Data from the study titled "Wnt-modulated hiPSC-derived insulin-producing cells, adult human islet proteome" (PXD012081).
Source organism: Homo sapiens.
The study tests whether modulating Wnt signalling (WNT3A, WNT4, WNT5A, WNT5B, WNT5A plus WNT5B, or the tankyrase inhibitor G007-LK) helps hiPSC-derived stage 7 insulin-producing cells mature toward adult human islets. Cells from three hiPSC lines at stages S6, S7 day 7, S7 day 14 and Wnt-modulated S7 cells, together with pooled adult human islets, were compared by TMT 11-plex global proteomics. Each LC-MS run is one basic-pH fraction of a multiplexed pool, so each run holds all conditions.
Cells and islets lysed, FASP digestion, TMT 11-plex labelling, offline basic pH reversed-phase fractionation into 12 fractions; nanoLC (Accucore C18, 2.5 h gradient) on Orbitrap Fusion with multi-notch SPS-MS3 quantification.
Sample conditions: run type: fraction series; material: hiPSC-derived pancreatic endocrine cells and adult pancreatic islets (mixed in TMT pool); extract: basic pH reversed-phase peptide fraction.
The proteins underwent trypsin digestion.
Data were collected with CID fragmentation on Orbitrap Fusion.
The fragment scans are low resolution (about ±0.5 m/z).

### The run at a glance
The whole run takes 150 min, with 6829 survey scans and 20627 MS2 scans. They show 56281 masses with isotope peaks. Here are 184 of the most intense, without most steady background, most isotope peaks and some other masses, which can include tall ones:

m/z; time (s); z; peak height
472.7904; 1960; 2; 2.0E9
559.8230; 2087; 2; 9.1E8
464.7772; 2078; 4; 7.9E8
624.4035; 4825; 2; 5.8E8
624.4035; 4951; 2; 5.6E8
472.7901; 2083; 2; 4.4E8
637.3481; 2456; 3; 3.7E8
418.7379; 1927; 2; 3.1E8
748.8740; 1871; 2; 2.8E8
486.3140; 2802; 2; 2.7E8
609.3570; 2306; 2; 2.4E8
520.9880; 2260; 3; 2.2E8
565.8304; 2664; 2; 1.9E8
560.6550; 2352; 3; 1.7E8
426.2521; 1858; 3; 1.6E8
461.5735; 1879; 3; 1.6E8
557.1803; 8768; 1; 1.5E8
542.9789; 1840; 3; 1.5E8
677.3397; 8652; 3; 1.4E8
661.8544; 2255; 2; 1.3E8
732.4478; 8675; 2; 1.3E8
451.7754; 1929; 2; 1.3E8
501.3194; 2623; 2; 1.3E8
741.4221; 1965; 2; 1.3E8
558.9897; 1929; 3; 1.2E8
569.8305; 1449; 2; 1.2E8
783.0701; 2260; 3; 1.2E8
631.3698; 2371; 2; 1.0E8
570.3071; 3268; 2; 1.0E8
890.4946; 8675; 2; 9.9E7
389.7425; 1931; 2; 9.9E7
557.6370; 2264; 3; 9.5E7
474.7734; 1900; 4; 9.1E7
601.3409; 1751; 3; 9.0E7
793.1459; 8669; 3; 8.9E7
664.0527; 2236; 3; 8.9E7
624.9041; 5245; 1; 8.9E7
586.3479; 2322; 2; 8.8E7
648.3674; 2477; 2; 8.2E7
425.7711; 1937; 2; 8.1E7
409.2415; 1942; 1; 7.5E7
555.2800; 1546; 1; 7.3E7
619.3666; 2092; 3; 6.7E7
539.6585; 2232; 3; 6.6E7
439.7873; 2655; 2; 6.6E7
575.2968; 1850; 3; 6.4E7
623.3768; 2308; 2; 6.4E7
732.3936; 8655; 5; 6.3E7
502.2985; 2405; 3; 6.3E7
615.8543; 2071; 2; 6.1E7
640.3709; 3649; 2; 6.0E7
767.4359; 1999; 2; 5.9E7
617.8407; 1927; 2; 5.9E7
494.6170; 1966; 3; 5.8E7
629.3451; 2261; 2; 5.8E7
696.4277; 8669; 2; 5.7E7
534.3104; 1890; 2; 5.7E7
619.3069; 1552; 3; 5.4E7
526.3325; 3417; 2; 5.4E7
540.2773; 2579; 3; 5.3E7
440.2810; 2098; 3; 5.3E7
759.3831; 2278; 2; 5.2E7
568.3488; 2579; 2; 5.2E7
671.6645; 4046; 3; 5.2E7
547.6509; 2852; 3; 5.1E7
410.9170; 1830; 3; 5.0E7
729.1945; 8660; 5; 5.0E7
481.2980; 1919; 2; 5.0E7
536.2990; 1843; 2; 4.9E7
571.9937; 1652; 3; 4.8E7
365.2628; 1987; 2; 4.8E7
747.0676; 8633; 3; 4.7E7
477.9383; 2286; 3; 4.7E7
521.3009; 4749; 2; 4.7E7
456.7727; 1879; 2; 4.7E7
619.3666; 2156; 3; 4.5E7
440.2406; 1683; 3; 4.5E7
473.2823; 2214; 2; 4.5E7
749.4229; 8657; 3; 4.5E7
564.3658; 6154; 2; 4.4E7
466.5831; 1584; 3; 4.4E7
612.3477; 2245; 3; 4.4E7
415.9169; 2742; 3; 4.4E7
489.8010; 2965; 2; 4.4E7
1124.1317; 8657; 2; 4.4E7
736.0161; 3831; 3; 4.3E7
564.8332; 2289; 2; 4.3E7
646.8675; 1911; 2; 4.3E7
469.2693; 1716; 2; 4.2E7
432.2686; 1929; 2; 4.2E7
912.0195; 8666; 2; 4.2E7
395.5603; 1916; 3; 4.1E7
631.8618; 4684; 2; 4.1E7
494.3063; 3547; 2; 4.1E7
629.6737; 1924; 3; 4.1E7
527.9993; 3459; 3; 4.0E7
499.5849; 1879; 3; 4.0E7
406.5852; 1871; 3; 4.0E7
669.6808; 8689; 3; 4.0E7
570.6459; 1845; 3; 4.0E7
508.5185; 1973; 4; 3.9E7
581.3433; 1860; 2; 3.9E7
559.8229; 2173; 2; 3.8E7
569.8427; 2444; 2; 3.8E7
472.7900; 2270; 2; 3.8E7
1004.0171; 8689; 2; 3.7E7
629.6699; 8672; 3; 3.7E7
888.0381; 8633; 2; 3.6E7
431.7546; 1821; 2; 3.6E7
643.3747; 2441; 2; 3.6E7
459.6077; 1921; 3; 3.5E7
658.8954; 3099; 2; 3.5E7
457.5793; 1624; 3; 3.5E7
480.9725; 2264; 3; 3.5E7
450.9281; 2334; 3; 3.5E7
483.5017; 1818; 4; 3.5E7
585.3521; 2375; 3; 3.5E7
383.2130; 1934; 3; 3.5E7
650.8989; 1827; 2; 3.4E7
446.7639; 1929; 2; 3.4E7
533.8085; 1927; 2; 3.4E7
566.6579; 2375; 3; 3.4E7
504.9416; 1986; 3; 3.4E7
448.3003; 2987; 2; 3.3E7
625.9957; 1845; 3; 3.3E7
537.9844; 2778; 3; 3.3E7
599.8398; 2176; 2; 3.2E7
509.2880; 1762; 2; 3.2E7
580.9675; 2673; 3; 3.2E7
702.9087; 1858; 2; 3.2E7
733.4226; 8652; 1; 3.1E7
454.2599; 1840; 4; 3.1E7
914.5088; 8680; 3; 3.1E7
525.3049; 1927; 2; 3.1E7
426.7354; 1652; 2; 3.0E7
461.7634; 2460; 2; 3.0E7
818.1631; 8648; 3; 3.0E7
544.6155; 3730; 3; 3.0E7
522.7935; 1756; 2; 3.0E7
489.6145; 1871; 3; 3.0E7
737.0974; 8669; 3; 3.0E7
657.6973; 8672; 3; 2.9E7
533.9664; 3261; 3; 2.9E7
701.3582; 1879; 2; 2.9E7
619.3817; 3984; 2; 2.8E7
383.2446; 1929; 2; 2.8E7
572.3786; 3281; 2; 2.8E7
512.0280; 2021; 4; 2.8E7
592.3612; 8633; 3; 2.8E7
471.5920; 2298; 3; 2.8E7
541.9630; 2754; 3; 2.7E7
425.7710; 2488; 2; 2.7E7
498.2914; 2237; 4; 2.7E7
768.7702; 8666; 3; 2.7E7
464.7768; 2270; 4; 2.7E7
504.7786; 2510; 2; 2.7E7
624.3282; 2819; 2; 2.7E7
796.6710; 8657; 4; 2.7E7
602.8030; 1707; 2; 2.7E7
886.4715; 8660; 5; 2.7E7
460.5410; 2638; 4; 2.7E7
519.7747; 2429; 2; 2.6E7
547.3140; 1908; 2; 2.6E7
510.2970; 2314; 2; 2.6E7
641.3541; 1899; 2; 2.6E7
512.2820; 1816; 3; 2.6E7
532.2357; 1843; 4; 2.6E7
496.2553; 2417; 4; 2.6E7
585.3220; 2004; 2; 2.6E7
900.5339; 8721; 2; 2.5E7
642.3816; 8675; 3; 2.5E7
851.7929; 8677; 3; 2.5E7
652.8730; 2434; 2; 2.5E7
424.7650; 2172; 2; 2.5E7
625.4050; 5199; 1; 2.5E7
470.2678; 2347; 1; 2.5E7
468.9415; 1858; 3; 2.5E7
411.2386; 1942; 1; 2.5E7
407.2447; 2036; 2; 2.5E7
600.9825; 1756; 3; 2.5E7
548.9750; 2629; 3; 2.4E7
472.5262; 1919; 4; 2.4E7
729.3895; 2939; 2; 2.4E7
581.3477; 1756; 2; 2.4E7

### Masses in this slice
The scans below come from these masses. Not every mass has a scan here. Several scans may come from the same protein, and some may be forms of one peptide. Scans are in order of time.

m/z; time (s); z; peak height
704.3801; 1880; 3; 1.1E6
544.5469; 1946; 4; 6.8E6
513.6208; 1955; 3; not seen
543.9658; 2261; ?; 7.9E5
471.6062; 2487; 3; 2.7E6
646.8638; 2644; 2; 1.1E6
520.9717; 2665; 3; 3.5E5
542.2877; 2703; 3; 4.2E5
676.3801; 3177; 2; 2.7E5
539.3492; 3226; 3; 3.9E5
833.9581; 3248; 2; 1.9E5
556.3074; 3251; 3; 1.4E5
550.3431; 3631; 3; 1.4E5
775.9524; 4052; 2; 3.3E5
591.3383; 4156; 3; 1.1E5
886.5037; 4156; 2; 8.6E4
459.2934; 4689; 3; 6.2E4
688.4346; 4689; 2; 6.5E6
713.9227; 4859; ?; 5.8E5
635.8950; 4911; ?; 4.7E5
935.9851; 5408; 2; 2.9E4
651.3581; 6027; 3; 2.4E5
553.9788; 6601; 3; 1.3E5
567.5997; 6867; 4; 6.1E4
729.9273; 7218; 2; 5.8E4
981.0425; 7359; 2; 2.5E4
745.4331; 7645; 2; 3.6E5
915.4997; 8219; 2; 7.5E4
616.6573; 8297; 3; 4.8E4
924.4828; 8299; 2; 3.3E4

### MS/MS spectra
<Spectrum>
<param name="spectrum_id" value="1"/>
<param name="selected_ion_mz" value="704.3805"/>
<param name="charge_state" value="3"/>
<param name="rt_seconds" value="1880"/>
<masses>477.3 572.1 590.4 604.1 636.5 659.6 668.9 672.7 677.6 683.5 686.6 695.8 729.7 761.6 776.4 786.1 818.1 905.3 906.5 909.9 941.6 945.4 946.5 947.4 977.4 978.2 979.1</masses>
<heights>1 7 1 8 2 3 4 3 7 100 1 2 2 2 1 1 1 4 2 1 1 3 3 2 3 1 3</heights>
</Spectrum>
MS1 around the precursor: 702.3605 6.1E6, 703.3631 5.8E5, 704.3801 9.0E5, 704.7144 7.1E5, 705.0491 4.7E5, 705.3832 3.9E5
Identified fragments:
mz,ion
905.3,y6
945.4,b4-NH3
Ranking:
#1 (tmt)-NM(ox)NK(tmt)EDEGEITK(tmt) | highly likely, 90%
From: Tenascin (TNC, P24821)

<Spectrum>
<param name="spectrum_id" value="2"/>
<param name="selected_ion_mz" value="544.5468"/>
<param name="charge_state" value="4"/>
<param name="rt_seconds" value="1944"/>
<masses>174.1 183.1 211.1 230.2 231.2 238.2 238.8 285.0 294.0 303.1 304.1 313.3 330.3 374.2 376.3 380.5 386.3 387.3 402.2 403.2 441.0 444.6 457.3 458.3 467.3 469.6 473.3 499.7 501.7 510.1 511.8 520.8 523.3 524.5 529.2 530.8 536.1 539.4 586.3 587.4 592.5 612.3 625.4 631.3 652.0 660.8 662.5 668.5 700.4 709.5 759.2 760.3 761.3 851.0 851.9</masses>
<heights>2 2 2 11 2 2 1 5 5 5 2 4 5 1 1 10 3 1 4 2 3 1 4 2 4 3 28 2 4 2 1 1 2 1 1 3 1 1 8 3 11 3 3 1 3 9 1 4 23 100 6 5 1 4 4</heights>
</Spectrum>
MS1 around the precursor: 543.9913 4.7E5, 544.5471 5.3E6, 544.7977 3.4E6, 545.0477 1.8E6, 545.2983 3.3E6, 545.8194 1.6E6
Identified fragments:
mz,ion
473.3,y2 +PK(tmt)
380.5,y5 2+ +QTG
457.3,y7 2+ +PG
530.8,y8 2+ +M(ox)
Ranking:
#1 (tmt)-GRAGSDGARGM(ox)PGQTGPK(tmt) at M+1 | less likely, 30%
#2 (tmt)-GRAGSDGARGMP(ox)GQTGPK(tmt) at M+1 | less likely, 25%
From: Collagen alpha-1(V) chain (COL5A1, P20908), if the peptide is right

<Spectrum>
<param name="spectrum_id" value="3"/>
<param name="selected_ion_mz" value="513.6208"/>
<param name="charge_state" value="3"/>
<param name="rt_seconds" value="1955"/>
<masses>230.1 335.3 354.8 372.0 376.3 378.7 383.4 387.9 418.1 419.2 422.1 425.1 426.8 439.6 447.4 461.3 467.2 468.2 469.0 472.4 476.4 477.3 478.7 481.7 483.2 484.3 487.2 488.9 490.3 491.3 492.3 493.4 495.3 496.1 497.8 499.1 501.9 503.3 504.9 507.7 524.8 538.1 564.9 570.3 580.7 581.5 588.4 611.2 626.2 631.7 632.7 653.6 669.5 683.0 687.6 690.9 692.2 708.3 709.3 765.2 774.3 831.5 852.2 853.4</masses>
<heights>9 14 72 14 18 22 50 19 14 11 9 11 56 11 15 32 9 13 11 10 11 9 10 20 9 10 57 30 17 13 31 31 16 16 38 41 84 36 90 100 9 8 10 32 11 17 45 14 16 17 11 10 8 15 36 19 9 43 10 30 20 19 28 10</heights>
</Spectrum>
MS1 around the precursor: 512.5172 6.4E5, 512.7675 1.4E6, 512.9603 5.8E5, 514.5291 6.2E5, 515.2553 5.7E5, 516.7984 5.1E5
Identified fragments:
mz,ion
425.1,y3 +HLR
611.2,y5 +GE
708.3,y6 +P
354.8,y6 2+
765.2,y7 +G
383.4,y7 2+
852.2,y8 +S
426.8,y8 2+
476.4,y9 2+ +V
570.3,y11 2+ +TS
588.4,b4
774.3,b6 +VS
387.9,b6 2+
831.5,b7 +G
626.2,b11 2+
683.0,b12 2+ +L
483.2,b3-H2O
507.7,prec-H2O 3+
709.3,y6 iso1
Ranking:
#1 (tmt)-AVTSVSGPGEHLR | almost certain, 99%
From: Thrombospondin-3 (THBS3, P49746)

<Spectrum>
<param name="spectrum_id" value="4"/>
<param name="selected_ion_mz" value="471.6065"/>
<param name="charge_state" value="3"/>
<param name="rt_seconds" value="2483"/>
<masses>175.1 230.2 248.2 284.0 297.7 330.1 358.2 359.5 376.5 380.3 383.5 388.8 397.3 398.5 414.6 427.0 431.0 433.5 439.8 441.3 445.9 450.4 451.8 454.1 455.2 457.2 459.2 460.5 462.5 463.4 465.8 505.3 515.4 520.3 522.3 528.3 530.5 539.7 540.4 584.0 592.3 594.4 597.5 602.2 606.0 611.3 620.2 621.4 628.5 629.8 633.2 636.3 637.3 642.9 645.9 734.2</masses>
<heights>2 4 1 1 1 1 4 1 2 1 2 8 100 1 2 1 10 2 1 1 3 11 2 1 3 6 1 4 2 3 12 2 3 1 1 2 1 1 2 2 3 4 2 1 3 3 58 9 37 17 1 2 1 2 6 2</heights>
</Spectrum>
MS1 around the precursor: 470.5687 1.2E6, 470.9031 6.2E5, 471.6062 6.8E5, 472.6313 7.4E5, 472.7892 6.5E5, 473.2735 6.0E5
Identified fragments:
mz,ion
175.1,y1 +R
397.3,y4 2+ +NFK(tmt)
358.2,b1 +(tmt)-Q
505.3,b2 +F
515.4,y2-NH3
592.3,a3
620.2,b6 2+ or b3
465.8,prec-H2O 3+
Ranking:
#1 (tmt)-QFDNFK(tmt)R | highly likely, 95%
From: Acidic fibroblast growth factor intracellular-binding protein (FIBP, O43427)

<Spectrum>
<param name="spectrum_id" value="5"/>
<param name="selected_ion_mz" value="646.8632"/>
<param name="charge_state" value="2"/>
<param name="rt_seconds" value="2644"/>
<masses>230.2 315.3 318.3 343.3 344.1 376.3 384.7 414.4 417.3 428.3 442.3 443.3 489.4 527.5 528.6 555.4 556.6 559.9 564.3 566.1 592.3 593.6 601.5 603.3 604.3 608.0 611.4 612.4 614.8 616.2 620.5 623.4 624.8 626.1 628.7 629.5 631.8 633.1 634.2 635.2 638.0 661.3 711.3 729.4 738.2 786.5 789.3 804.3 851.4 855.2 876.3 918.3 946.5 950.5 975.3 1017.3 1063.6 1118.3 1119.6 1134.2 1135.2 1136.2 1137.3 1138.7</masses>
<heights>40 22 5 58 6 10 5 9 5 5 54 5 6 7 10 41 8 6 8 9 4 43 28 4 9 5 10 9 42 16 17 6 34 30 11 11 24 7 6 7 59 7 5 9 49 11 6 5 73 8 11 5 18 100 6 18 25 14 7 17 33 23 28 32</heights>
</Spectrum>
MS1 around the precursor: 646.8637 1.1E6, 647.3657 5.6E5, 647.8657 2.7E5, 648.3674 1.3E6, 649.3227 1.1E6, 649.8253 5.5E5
Identified fragments:
mz,ion
564.3,y5
738.2,y7 +SS
851.4,y8 +I
950.5,y9 +V
343.3,b1 +(tmt)-L
442.3,b2 +V
555.4,b3 +I
729.4,b5 +SS
786.5,b6 +G
946.5,b7 +C(cam)
489.4,y4-H2O
417.3,y8-H2O 2+
711.3,b5-H2O
315.3,a1
414.4,a2
527.5,a3
638.0,prec-H2O 2+
443.3,b2 iso1
556.6,b3 iso1
Ranking:
#1 (tmt)-LVISSGC(cam)ATR | almost certain, 99%
From: Exostosin-like 3 (EXTL3, O43909)

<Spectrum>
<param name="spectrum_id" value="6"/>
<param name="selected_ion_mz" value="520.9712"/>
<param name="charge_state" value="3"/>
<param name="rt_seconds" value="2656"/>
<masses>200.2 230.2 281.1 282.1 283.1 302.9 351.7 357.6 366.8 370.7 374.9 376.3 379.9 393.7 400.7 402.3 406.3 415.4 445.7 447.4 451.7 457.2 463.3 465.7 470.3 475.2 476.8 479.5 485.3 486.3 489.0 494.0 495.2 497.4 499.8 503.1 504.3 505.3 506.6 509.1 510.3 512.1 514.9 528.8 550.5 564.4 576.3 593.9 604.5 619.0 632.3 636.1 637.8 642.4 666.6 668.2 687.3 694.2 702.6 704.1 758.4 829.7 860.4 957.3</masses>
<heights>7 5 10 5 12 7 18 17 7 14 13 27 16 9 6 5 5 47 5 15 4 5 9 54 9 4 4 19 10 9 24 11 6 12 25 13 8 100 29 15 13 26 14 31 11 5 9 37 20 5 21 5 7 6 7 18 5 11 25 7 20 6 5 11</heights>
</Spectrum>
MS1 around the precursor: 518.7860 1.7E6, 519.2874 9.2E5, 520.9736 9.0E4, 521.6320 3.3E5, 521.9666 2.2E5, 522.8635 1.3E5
Identified fragments:
mz,ion
376.3,y1 +K(tmt)
505.3,y2 +E
604.5,y3 +V
302.9,y3 2+
366.8,y4 2+ +Q
402.3,y5 2+ +A
637.8,y9 2+
758.4,b5
379.9,b5 2+
415.4,b6 2+ +A
479.5,b7 2+ +Q
528.8,b8 2+ +V
370.7,b5-H2O 2+
406.3,b6-H2O 2+
470.3,b7-H2O 2+
Ranking:
#1 (tmt)-GLQTEAQVEK(tmt) | almost certain, 99%
From: CTTNBP2 N-terminal-like protein (CTTNBP2NL, Q9P2B4)

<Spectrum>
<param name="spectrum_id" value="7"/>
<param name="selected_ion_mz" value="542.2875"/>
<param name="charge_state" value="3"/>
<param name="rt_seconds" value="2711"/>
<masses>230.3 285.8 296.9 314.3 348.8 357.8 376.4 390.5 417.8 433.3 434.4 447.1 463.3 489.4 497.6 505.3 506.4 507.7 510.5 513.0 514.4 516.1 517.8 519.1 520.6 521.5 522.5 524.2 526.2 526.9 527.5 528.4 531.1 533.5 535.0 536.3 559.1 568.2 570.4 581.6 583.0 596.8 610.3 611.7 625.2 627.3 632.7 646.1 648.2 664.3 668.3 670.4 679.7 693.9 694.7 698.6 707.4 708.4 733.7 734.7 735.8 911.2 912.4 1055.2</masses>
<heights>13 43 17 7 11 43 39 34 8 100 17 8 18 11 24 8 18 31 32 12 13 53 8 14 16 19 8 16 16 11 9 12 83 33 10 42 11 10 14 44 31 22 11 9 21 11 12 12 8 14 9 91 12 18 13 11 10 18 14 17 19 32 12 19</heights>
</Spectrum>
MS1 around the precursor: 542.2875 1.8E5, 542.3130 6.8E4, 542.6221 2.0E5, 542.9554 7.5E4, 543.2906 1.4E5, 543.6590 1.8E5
Identified fragments:
mz,ion
376.4,y1 +K(tmt)
433.3,y2 +G
570.4,y3 +H
285.8,y3 2+
627.3,y4 +G
357.8,y5 2+ +S
581.6,b3 +(tmt)-FGF
668.3,b4 +S
528.4,b8 2+
610.3,y4-NH3
447.1,b6-H2O 2+
625.2,y10 2+ or b10 2+
536.3,prec-H2O 3+
Ranking:
#1 (tmt)-FGFSQDSGHGK(tmt) | almost certain, 99%
From: Leucine zipper putative tumor suppressor 1 (LZTS1, Q9Y250)

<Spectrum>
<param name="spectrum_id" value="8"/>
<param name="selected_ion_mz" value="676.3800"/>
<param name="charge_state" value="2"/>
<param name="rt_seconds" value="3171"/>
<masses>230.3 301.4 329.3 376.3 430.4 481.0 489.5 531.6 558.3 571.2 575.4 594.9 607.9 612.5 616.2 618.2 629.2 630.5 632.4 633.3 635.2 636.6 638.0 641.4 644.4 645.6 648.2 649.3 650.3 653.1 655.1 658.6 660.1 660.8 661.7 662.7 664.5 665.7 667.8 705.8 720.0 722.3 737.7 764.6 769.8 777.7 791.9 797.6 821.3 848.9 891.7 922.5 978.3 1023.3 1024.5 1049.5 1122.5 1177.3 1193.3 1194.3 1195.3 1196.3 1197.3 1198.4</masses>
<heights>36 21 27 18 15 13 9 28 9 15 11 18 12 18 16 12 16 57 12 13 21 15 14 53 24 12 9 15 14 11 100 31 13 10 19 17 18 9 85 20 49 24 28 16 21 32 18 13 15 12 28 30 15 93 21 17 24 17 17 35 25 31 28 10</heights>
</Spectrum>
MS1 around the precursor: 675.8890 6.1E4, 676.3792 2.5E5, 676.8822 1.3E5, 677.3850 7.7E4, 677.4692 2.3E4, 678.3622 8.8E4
Identified fragments:
mz,ion
575.4,y5
722.3,y6 +F
821.3,y7 +V
922.5,y8 +T
1023.3,y9 +T
329.3,b1 +(tmt)-V
430.4,b2 +T
531.6,b3 +T
630.5,b4 +V
777.7,b5 +F
891.7,b6 +N
1049.5,b8 +SA
558.3,y5-NH3
612.5,b4-H2O
301.4,a1
667.8,prec-H2O 2+
Ranking:
#1 (tmt)-VTTVFNSAQR | almost certain, 99%
From: Myotubularin-related protein 13 (SBF2, Q86WG5)

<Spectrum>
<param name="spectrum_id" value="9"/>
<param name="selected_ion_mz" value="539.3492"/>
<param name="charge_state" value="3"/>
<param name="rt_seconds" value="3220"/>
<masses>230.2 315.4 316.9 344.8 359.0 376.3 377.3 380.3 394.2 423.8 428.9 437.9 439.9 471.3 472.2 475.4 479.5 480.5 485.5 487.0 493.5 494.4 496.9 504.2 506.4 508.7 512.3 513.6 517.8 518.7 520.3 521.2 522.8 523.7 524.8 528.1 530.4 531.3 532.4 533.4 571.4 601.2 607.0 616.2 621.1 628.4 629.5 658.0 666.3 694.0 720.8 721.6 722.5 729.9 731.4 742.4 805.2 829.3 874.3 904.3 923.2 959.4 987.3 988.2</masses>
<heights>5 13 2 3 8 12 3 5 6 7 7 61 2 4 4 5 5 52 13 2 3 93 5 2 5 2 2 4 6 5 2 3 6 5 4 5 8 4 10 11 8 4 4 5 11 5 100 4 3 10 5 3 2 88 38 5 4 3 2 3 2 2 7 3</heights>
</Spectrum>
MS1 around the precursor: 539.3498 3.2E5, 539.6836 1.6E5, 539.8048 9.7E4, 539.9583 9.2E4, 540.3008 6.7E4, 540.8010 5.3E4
Identified fragments:
mz,ion
376.3,y1 +K(tmt)
475.4,y2 +V
532.4,y3 +G
315.4,y4 2+ +P
742.4,y5 +L
437.9,b4 2+
494.4,b5 2+ +L
571.4,b7 2+ +PG
621.1,b8 2+ +V
485.5,b5-H2O 2+
359.0,b2 2+ or b1
629.5,y8 2+ or y4
533.4,prec-H2O 3+
377.3,y1 iso1
Ranking:
#1 (tmt)-EK(tmt)ASLPGVK(tmt) | almost certain, 99%
From: Elongation factor 1-beta (EEF1B2, P24534)

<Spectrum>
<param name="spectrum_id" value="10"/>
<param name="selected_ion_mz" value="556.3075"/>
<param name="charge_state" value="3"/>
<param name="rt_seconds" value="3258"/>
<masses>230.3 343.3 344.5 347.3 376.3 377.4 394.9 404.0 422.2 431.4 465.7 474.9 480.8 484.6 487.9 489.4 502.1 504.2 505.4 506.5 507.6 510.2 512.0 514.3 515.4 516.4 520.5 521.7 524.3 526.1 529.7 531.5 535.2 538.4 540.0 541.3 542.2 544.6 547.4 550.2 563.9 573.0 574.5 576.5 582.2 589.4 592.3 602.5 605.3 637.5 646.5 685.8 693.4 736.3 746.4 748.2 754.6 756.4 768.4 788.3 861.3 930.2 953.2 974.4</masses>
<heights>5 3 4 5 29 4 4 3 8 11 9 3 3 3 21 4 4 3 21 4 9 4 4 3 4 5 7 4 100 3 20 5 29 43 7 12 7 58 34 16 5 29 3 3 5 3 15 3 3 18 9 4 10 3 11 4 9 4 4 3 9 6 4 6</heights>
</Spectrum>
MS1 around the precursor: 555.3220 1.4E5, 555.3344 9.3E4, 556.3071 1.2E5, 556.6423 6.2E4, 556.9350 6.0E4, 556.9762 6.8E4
Identified fragments:
mz,ion
376.3,y1 +K(tmt)
505.4,y2 +E
592.3,y3 +S
693.4,y4 +T
404.0,y5 2+ +L
861.3,b5
431.4,b5 2+
974.4,b6 +L
487.9,b6 2+
538.4,b7 2+ +T
573.0,b8-H2O 2+
637.5,b9-H2O 2+
377.4,y1 iso1
506.5,y2 iso1
Ranking:
#1 (tmt)-EQC(cam)TLLTSEK(tmt) | almost certain, 99%
From: Golgin subfamily A member 4 (GOLGA4, Q13439)

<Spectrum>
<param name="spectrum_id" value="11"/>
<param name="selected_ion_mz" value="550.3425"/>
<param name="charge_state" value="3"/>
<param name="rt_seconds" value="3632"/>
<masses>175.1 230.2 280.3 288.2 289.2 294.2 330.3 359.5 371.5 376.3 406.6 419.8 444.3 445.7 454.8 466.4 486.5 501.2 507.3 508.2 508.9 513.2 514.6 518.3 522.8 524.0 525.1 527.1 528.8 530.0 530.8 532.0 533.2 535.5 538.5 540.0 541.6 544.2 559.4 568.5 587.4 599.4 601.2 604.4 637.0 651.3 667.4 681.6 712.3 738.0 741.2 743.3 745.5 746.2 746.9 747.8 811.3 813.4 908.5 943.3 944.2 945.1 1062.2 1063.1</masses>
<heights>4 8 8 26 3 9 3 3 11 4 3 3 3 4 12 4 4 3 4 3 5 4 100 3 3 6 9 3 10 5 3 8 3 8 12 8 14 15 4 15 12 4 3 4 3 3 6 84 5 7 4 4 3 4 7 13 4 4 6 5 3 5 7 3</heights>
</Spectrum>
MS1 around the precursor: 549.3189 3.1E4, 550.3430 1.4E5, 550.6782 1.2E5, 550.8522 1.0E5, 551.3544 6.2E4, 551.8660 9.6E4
Identified fragments:
mz,ion
175.1,y1 +R
288.2,y2 +I
514.6,y4 +PE
601.2,y5 +S
811.3,y7 +PL
908.5,y8 +P
454.8,y8 2+
587.4,b1 +(tmt)-K(tmt)
294.2,b1 2+
371.5,b3 2+ +PG
525.1,b6 2+ +PPL
568.5,b7 2+ +S
681.6,b9 2+ +PE
738.0,b10 2+ +I
667.4,b2-NH3
544.2,prec-H2O 3+
Ranking:
#1 (tmt)-K(tmt)PGPPLSPEIR | almost certain, 99%
From: Chromosome alignment-maintaining phosphoprotein 1 (CHAMP1, Q96JM3)

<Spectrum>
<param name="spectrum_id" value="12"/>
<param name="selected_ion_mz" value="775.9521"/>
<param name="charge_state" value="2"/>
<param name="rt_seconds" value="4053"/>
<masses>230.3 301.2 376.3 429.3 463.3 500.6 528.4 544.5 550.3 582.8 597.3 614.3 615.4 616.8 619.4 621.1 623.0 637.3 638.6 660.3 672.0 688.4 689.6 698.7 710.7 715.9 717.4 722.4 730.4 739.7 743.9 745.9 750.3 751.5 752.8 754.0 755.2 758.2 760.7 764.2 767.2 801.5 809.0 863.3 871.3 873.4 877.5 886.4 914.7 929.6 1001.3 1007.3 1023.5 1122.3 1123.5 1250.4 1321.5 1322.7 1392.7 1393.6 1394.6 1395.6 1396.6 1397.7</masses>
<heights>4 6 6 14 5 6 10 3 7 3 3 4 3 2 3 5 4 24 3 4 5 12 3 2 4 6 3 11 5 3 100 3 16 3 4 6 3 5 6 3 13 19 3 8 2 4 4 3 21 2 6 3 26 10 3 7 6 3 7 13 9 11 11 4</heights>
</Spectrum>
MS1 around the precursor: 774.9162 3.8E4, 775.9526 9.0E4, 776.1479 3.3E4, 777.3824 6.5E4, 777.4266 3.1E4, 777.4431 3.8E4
Identified fragments:
mz,ion
376.3,y1 +K(tmt)
463.3,y2 +S
550.3,y3 +S
637.3,y4 +S
750.3,y5 +I
863.3,y6 +L
1023.5,y7 +C(cam)
301.2,b1 +(tmt)-A
429.3,b2 +Q
528.4,b3 +V
688.4,b4 +C(cam)
801.5,b5 +L
914.7,b6 +I
619.4,y4-H2O
660.3,a4
767.2,prec-H2O 2+
689.6,b4 iso1
751.5,y5 iso1
Ranking:
#1 (tmt)-AQVC(cam)LISSSK(tmt) | almost certain, 99%
From: General transcription factor 3C polypeptide 3 (GTF3C3, Q9Y5Q9)

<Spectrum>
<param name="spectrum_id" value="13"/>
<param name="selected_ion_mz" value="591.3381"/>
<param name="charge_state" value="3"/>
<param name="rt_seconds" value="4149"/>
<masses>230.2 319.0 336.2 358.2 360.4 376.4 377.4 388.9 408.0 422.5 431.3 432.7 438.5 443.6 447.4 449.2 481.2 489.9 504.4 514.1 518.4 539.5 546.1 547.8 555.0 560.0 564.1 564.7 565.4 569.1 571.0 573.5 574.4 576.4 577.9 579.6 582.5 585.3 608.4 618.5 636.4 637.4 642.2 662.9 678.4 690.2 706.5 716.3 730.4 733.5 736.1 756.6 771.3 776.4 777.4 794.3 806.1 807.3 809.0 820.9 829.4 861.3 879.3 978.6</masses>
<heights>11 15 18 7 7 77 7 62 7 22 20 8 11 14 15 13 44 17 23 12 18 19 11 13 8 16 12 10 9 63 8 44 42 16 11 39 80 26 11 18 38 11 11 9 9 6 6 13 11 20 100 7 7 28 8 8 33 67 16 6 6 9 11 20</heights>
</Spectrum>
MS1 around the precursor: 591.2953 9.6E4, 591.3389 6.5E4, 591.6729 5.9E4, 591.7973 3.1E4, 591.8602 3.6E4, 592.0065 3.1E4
Identified fragments:
mz,ion
376.4,y1 +K(tmt)
636.4,y3 +PY
319.0,y3 2+
447.4,y6 2+ +VGT
978.6,b7
489.9,b7 2+
518.4,b8 2+ +G
569.1,b9 2+ +T
358.2,y1-H2O
618.5,y3-H2O
431.3,b6-H2O 2+
560.0,b9-H2O 2+
608.4,b10-H2O 2+
690.2,b11-H2O 2+
539.5,y2 or y8-H2O 2+
377.4,y1 iso1
637.4,y3 iso1
Ranking:
#1 (tmt)-NVYATTVGTPYK(tmt) | almost certain, 99%
From: Golgin subfamily A member 4 (GOLGA4, Q13439)

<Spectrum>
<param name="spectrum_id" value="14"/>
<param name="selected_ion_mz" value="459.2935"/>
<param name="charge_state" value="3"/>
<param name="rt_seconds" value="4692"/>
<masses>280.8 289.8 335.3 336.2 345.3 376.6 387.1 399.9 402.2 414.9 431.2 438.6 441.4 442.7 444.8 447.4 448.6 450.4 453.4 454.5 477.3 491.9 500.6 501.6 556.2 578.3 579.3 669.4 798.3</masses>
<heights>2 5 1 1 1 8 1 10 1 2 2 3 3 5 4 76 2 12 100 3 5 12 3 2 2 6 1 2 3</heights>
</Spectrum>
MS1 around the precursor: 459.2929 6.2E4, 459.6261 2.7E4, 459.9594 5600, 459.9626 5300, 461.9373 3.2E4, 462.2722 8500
Identified fragments:
mz,ion
477.3,y2 +TK(tmt)
578.3,y3 +T
289.8,y3 2+
669.4,b4
798.3,b5 +E
399.9,b5 2+
450.4,b6 2+ +T
441.4,b6-H2O 2+
491.9,b7-H2O 2+
453.4,prec-H2O 3+
579.3,y3 iso1
Ranking:
#1 (tmt)-LVNLETTK(tmt) | highly likely, 90%
From: Protein disulfide-isomerase A2 (PDIA2, Q13087)

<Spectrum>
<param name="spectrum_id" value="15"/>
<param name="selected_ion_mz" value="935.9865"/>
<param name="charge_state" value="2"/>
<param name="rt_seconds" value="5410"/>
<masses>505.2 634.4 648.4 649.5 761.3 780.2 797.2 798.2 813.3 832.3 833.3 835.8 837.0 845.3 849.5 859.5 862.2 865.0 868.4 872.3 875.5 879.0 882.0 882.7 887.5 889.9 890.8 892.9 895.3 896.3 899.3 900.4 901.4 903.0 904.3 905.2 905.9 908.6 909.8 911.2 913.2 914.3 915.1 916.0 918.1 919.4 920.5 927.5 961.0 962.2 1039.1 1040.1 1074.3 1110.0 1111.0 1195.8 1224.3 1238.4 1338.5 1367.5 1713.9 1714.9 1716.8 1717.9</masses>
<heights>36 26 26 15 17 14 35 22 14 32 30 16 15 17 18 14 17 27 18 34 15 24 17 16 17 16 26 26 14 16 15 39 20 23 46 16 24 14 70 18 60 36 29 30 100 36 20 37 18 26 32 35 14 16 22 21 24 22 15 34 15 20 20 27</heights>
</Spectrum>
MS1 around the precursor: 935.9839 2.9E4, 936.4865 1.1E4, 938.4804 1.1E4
Identified fragments:
mz,ion
648.4,y4
761.3,y5 +L
832.3,y6 +A
505.2,b2 +(tmt)-C(cam)D
634.4,b3 +E
797.2,b4 +Y
649.5,y4 iso1
798.2,b4 iso1
Ranking:
#1 (tmt)-C(cam)DEYIEALNTGK(tmt) | highly likely, 90%
From: DNA-directed RNA polymerase III subunit RPC1 (POLR3A, O14802)

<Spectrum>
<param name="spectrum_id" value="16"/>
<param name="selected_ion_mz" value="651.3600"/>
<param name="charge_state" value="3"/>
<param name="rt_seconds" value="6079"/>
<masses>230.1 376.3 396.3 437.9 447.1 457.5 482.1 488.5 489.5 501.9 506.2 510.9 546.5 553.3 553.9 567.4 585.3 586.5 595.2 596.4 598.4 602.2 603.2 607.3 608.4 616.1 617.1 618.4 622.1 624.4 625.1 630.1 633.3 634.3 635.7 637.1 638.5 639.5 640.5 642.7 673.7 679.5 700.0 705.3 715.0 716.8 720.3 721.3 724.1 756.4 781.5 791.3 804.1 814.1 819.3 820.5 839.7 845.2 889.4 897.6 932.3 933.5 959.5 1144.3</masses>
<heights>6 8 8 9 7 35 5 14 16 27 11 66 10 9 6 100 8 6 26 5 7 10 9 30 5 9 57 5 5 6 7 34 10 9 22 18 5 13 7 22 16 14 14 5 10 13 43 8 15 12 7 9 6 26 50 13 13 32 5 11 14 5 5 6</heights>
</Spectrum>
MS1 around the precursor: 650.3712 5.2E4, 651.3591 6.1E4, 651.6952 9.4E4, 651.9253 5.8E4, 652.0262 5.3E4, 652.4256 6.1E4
Identified fragments:
mz,ion
506.2,y4
607.3,y5 +T
720.3,y6 +I
819.3,y7 +V
932.3,y8 +I
679.5,y12 2+
482.1,b2 +(tmt)-DH
595.2,b3 +L
791.3,b5 +PV
396.3,b5 2+
510.9,b7 2+ +TQ
567.4,b8 2+ +I
617.1,b9 2+ +V
673.7,b10 2+ +I
724.1,b11 2+ +T
781.5,b12 2+ +D
889.4,b14 2+ +TD
715.0,b11-H2O 2+
608.4,y5 iso1
721.3,y6 iso1
Ranking:
#1 (tmt)-DHLPVTQIVITDTDR | almost certain, 99%
From: Contactin-associated protein-like 5 (CNTNAP5, Q8WYK1)

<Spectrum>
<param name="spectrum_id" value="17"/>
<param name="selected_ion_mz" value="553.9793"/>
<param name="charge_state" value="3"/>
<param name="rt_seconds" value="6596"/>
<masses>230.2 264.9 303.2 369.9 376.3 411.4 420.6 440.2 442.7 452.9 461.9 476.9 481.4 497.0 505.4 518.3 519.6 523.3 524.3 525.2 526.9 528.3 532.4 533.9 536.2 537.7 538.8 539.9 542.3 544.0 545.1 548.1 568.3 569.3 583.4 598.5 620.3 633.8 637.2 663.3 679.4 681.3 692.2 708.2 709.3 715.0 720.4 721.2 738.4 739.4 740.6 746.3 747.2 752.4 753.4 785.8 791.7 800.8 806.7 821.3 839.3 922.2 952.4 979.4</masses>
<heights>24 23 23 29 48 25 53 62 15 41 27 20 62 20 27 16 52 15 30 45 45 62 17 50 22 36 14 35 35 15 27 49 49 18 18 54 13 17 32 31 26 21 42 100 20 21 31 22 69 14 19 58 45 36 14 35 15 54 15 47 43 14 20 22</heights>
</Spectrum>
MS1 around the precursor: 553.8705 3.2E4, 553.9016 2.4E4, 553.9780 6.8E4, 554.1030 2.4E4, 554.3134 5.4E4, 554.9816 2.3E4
Identified fragments:
mz,ion
303.2,y3 +AGR
440.2,y4 +H
568.3,y5 +Q
681.3,y6 +L
738.4,y7 +G
369.9,y7 2+
839.3,y8 +T
420.6,y8 2+
952.4,y9 +L
476.9,y9 2+
524.3,b2 +(tmt)-MY
637.2,b3 +I
708.2,b4 +A
821.3,b5 +L
461.9,b6 2+ +T
979.4,b7 +G
679.4,b10 2+ +LQH
715.0,b11 2+ +A
452.9,b6-H2O 2+
548.1,prec-H2O 3+
569.3,y5 iso1
709.3,b4 iso1
739.4,y7 iso1
Ranking:
#1 (tmt)-MYIALTGLQHAGR | almost certain, 99%
From: Complex I assembly factor ACAD9, mitochondrial (ACAD9, Q9H845)

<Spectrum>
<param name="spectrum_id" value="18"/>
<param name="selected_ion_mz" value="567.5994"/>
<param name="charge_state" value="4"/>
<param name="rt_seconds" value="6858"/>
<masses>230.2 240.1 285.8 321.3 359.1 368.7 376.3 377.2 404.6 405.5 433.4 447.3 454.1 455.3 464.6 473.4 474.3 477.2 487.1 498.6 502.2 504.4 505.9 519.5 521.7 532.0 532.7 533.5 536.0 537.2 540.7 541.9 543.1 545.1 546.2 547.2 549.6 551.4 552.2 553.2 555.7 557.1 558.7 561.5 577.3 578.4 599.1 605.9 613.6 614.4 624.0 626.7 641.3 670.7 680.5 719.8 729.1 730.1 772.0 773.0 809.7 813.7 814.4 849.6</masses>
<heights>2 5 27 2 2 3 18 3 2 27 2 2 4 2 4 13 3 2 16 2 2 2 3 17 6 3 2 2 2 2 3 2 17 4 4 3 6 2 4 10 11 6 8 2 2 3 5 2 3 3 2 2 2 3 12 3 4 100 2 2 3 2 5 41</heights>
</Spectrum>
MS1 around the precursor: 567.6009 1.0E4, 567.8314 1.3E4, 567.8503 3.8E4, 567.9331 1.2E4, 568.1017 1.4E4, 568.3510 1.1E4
Identified fragments:
mz,ion
376.3,y1 +K(tmt)
473.4,y2 +P
285.8,y3 2+ +P
809.7,y6 +PAA
405.5,y6 2+
680.5,b9 2+
730.1,b10 2+ +V
849.6,b13 2+ +PAA
377.2,y1 iso1
474.3,y2 iso1
Ranking:
#1 (tmt)-K(tmt)PM(ox)SLASGLVPAAPPK(tmt) | almost certain, 99%
From: Microtubule-associated protein 4 (MAP4, P27816)

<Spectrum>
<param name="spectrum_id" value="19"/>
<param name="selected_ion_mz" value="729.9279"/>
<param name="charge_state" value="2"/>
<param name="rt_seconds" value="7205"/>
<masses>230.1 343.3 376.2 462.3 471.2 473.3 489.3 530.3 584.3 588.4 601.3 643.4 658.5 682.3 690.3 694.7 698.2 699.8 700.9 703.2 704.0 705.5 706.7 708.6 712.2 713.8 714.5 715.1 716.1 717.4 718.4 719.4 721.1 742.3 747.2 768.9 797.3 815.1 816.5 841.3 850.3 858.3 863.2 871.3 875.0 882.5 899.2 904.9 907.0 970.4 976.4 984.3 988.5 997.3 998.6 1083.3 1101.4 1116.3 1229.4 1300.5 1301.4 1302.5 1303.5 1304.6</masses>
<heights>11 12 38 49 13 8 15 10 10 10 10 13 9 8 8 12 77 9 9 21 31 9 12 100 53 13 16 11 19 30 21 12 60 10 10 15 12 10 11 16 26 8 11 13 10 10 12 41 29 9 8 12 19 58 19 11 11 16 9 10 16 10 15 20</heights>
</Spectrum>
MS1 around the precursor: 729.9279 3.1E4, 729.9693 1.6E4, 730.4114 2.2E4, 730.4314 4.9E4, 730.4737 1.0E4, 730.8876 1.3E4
Identified fragments:
mz,ion
462.3,y4
690.3,y6 +LD
747.2,y7 +G
988.5,y9 +LQ
1116.3,y10 +Q
343.3,b1 +(tmt)-L
471.2,b2 +Q
584.3,b3 +L
712.2,b4 +Q
882.5,b6 +GL
997.3,b7 +D
858.3,y8-NH3
970.4,y9-H2O
721.1,prec-H2O 2+
Ranking:
#1 (tmt)-LQLQGLDLSSR | almost certain, 99%
From: Centromere protein F (CENPF, P49454)

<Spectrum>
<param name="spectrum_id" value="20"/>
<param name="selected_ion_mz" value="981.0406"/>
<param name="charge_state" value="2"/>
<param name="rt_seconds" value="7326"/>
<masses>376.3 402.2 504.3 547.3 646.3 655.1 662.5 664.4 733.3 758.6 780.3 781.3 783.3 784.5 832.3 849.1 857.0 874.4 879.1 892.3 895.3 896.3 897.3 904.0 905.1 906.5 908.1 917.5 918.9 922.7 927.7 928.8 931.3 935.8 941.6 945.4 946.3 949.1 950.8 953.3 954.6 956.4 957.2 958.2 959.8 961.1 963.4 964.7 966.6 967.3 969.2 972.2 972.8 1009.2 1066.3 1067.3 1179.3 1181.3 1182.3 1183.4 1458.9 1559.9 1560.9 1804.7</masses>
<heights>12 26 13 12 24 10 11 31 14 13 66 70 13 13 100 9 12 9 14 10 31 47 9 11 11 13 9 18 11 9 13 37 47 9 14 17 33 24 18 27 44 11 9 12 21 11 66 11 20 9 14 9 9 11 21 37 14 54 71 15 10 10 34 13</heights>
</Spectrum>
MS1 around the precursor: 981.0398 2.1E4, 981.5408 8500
Identified fragments:
mz,ion
376.3,y1 +K(tmt)
504.3,y2 +Q
780.3,y4 +FE
895.3,y5 +N(deam)
1559.9,y12
402.2,b2 +(tmt)-GD
655.1,b5 +GPV
783.3,b6 +Q
953.3,b8 +GI
1066.3,b9 +I
1181.3,b10 +N(deam)
972.2,prec-H2O 2+
Ranking:
#1 (tmt)-GDGPVQGIIN(deam)FEQK(tmt) | highly likely, 95%
From: Superoxide dismutase [Cu-Zn] (SOD1, P00441)

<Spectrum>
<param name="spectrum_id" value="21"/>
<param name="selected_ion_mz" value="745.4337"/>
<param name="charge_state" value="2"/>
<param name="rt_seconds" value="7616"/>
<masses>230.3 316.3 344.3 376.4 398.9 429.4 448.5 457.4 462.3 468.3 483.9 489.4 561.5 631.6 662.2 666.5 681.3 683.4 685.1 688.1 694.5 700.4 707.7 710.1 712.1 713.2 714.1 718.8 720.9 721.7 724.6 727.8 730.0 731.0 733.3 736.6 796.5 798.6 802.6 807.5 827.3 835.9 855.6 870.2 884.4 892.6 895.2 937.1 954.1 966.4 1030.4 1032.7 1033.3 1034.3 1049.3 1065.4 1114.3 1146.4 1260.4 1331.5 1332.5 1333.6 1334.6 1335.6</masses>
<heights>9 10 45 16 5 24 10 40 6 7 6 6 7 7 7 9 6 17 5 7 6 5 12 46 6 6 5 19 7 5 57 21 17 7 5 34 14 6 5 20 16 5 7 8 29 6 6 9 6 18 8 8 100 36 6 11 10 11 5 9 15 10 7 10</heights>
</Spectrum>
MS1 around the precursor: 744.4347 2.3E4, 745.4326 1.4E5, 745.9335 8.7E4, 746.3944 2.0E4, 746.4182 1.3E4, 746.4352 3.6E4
Identified fragments:
mz,ion
694.5,y6
807.5,y7 +I
1033.3,y9 +PE
1146.4,y10 +I
344.3,b1 +(tmt)-N
457.4,b2 +I
683.4,b4 +PE
796.5,b5 +I
966.4,b7 +VA
1065.4,b8 +V
666.5,b4-NH3
316.3,a1
429.4,a2
736.6,prec-H2O 2+
1034.3,y9 iso1
Ranking:
#1 (tmt)-NIPEIVAVYSR | almost certain, 99%
From: Uncharacterized protein CXorf38 (CXorf38, Q8TB03)

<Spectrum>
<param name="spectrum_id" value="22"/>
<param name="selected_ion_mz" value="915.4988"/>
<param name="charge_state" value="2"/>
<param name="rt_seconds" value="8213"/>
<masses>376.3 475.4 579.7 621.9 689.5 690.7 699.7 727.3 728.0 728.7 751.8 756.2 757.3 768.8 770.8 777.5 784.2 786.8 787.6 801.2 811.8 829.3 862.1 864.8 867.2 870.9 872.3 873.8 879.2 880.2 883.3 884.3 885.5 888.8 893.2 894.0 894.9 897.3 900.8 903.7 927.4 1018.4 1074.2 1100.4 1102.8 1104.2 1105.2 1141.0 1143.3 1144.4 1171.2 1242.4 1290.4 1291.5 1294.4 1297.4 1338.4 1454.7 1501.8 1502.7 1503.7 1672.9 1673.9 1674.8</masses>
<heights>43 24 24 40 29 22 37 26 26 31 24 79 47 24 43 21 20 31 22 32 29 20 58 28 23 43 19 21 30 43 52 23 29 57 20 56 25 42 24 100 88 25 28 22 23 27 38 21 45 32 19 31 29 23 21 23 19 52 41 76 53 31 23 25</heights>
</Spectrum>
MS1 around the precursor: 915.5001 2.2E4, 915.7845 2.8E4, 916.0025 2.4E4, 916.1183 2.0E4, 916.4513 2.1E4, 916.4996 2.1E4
Identified fragments:
mz,ion
376.3,y1 +K(tmt)
475.4,y2 +V
689.5,y4 +TL
903.7,y6 +LT
1501.8,y10
927.4,b5
1454.7,b10
Ranking:
#1 (tmt)-VYC(cam)C(cam)DLTTLVK(tmt) | almost certain, 99%
From: Beta-chimaerin (CHN2, P52757)

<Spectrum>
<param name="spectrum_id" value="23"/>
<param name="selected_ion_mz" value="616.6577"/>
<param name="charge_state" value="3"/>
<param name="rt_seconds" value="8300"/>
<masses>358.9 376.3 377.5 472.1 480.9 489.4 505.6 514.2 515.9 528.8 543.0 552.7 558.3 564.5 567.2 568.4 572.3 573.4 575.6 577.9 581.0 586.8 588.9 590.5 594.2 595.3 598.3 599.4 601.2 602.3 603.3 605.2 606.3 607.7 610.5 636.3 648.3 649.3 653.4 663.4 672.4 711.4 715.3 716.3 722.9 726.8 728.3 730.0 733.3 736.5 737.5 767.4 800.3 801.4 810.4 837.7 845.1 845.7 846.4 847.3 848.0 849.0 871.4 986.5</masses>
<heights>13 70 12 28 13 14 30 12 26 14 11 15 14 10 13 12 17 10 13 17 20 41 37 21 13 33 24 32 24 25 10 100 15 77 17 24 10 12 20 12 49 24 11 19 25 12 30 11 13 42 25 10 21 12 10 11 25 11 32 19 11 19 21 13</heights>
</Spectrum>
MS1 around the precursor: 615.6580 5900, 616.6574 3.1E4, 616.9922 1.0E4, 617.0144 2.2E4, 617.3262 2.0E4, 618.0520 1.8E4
Identified fragments:
mz,ion
376.3,y1 +K(tmt)
733.3,y4 +NNE
489.4,y6 2+ +DE
598.3,y8 2+ +FA
653.4,b3 +(tmt)-LFY
800.3,b4 +F
871.4,b5 +A
986.5,b6 +D
558.3,b7 2+ +E
672.4,b9 2+ +NN
377.5,y1 iso1
801.4,b4 iso1
Ranking:
#1 (tmt)-LFYFADENNEK(tmt) | almost certain, 99%
From: Translocating chain-associated membrane protein 2 (TRAM2, Q15035)

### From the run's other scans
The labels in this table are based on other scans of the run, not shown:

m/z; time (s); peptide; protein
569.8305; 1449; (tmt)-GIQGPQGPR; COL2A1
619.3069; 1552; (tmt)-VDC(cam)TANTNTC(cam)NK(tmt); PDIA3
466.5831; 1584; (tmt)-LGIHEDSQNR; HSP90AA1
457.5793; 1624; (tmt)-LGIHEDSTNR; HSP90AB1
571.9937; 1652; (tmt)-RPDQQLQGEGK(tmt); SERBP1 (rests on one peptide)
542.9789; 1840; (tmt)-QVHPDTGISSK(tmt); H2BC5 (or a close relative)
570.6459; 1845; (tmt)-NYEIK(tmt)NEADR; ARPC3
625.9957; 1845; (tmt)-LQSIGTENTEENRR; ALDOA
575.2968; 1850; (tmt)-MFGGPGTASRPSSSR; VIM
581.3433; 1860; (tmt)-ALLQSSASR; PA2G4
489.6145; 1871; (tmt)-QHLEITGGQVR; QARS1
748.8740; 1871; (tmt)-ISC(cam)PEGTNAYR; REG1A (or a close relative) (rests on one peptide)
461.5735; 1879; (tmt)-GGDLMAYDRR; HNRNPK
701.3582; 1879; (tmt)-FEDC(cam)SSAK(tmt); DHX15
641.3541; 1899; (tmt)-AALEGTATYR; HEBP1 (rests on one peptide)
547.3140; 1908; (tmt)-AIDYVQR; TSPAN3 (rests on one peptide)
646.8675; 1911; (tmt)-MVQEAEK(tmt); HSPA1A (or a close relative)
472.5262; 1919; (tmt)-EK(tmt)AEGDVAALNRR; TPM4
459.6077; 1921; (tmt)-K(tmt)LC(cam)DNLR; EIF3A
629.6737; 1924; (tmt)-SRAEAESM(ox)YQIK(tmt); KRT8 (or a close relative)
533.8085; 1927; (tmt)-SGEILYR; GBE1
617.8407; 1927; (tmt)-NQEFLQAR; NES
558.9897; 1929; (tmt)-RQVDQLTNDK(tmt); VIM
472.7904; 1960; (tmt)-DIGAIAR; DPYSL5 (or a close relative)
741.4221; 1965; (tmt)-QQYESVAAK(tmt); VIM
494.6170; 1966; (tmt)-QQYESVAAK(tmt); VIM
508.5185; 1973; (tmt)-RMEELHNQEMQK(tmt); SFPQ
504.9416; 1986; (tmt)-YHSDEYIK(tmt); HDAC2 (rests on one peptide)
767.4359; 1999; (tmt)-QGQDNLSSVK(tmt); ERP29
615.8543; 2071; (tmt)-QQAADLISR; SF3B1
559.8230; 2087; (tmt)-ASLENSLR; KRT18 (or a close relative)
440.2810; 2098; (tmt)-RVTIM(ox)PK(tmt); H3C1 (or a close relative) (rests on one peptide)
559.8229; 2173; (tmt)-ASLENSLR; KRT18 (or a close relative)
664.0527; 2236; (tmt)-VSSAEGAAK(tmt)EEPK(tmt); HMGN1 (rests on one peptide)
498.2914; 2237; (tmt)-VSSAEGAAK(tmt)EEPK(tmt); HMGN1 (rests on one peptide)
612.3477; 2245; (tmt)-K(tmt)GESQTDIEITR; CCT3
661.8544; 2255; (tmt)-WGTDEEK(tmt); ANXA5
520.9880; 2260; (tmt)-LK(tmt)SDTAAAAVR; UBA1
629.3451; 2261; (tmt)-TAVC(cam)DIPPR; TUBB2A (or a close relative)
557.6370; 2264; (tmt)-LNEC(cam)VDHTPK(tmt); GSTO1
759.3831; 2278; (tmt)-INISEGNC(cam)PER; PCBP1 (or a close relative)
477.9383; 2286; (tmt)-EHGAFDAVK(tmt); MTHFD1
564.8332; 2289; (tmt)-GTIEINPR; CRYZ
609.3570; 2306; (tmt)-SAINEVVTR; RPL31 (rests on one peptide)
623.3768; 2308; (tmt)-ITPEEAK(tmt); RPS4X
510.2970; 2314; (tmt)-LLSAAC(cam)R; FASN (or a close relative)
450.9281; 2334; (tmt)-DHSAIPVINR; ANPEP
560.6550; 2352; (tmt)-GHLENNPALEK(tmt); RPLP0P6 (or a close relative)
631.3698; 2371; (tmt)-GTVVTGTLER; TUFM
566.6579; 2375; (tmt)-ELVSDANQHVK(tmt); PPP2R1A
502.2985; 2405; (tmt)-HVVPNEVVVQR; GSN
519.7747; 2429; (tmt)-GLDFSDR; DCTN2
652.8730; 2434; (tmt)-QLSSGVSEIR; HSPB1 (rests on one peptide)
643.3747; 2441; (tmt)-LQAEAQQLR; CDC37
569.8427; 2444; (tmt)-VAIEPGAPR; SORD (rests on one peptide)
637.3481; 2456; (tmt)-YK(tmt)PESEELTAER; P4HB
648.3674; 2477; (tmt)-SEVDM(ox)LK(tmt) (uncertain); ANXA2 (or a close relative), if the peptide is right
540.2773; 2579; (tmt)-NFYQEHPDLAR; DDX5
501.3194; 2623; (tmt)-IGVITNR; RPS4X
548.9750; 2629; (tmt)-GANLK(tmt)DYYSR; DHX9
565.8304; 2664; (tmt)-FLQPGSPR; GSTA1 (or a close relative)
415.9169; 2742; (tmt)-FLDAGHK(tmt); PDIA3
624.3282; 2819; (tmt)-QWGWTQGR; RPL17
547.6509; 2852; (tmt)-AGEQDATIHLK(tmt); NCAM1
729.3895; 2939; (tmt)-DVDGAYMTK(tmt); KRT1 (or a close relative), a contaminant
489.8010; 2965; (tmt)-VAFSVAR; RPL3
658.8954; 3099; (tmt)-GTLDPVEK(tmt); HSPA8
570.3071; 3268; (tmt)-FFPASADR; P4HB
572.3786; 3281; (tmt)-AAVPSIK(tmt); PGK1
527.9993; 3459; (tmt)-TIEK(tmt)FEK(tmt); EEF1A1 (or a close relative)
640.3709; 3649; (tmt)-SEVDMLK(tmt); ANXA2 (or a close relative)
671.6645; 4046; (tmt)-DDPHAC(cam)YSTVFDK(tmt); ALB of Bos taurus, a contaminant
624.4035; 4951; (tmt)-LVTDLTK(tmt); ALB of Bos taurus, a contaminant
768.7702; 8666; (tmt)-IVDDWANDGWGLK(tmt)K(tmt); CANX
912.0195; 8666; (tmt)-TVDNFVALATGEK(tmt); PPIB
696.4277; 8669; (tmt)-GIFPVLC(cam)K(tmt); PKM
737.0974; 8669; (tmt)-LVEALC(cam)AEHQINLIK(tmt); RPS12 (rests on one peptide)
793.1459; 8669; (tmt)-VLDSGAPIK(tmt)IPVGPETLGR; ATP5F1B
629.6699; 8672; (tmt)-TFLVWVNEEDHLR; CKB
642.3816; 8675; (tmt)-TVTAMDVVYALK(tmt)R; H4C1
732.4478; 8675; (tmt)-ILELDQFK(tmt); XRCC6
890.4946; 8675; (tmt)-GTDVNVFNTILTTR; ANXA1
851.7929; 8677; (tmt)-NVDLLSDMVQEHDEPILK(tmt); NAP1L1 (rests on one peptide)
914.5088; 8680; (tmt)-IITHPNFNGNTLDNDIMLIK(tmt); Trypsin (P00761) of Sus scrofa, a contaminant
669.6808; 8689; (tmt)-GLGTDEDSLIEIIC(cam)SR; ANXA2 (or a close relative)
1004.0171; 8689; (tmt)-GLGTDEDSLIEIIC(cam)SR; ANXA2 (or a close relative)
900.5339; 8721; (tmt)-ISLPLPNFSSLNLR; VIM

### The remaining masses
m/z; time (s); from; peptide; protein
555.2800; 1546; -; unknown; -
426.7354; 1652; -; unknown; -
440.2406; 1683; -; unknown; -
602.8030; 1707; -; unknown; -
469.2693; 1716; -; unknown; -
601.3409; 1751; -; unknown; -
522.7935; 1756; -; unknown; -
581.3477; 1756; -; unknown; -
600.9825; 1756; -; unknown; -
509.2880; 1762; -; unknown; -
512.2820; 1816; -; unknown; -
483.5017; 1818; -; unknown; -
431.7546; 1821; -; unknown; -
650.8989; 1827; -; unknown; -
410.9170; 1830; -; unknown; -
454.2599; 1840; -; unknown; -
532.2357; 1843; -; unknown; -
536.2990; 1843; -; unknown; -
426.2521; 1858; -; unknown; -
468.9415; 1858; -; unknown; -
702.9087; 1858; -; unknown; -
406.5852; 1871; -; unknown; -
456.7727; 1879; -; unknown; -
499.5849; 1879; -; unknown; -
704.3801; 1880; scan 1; (tmt)-NM(ox)NK(tmt)EDEGEITK(tmt); TNC
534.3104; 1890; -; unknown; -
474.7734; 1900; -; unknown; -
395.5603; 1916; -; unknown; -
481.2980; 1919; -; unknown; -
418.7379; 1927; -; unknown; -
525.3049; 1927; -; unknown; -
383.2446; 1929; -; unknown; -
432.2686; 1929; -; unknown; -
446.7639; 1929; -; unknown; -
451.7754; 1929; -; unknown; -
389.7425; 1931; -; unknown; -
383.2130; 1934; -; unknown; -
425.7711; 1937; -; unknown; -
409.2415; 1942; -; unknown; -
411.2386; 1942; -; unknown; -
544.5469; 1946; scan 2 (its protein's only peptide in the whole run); (tmt)-GRAGSDGARGM(ox)PGQTGPK(tmt) at M+1 (only a guess); COL5A1, if the peptide is right (rests on one peptide)
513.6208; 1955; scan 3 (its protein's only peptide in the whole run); (tmt)-AVTSVSGPGEHLR; THBS3 (rests on one peptide)
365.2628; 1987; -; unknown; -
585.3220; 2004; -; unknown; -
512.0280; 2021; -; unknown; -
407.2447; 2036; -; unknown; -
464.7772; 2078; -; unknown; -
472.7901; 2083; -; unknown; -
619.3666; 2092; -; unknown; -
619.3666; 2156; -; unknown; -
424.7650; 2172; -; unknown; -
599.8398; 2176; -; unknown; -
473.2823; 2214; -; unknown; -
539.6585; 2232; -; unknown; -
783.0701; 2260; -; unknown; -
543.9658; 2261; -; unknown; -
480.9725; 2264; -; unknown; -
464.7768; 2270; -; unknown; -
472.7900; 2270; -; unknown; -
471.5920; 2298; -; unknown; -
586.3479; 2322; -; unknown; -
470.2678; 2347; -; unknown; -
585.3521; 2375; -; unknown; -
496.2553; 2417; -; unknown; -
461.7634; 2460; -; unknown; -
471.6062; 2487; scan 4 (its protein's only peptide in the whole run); (tmt)-QFDNFK(tmt)R; FIBP (rests on one peptide)
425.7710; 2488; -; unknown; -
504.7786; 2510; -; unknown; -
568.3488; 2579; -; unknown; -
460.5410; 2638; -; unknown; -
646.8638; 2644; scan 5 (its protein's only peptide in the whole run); (tmt)-LVISSGC(cam)ATR; EXTL3 (rests on one peptide)
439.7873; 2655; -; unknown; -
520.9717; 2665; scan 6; (tmt)-GLQTEAQVEK(tmt); CTTNBP2NL
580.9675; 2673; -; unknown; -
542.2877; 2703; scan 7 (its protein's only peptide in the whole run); (tmt)-FGFSQDSGHGK(tmt); LZTS1 (rests on one peptide)
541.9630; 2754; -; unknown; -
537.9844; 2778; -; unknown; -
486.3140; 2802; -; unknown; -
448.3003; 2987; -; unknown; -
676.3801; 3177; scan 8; (tmt)-VTTVFNSAQR; SBF2
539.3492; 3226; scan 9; (tmt)-EK(tmt)ASLPGVK(tmt); EEF1B2
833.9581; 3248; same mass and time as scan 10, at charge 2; (tmt)-EQC(cam)TLLTSEK(tmt); GOLGA4
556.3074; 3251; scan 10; (tmt)-EQC(cam)TLLTSEK(tmt); GOLGA4
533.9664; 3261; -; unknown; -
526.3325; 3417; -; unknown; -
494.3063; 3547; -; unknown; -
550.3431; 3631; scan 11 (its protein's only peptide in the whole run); (tmt)-K(tmt)PGPPLSPEIR; CHAMP1 (rests on one peptide)
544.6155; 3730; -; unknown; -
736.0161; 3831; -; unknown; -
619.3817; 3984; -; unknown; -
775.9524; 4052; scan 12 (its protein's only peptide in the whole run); (tmt)-AQVC(cam)LISSSK(tmt); GTF3C3 (rests on one peptide)
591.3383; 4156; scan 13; (tmt)-NVYATTVGTPYK(tmt); GOLGA4
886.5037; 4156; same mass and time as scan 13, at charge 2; (tmt)-NVYATTVGTPYK(tmt); GOLGA4
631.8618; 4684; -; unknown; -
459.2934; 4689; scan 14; (tmt)-LVNLETTK(tmt); PDIA2
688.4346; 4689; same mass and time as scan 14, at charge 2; (tmt)-LVNLETTK(tmt); PDIA2
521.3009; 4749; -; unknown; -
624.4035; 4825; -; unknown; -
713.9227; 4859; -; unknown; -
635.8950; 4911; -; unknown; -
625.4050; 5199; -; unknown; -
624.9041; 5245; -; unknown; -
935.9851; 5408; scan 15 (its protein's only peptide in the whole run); (tmt)-C(cam)DEYIEALNTGK(tmt); POLR3A (rests on one peptide)
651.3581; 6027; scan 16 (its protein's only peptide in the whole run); (tmt)-DHLPVTQIVITDTDR; CNTNAP5 (rests on one peptide)
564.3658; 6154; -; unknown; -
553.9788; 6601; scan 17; (tmt)-MYIALTGLQHAGR; ACAD9
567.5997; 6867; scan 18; (tmt)-K(tmt)PM(ox)SLASGLVPAAPPK(tmt); MAP4
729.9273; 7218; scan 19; (tmt)-LQLQGLDLSSR; CENPF
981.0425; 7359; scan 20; (tmt)-GDGPVQGIIN(deam)FEQK(tmt); SOD1
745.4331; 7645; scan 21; (tmt)-NIPEIVAVYSR; CXorf38
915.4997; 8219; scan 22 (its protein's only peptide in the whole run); (tmt)-VYC(cam)C(cam)DLTTLVK(tmt); CHN2 (rests on one peptide)
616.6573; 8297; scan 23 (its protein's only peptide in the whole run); (tmt)-LFYFADENNEK(tmt); TRAM2 (rests on one peptide)
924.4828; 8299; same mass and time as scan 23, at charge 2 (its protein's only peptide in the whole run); (tmt)-LFYFADENNEK(tmt); TRAM2 (rests on one peptide)
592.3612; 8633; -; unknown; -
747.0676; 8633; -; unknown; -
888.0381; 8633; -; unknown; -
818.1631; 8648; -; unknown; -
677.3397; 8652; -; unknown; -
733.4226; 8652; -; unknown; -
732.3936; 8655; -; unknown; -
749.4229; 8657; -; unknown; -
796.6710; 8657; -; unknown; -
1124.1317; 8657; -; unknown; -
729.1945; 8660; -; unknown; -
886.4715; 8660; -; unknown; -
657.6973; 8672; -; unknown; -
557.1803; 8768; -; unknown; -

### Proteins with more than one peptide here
- Scans 10 and 13: 2 peptides of Golgin subfamily A member 4 (GOLGA4, Q13439). These scans cover residues 307-316 and 2146-2157 of its 2230 residues.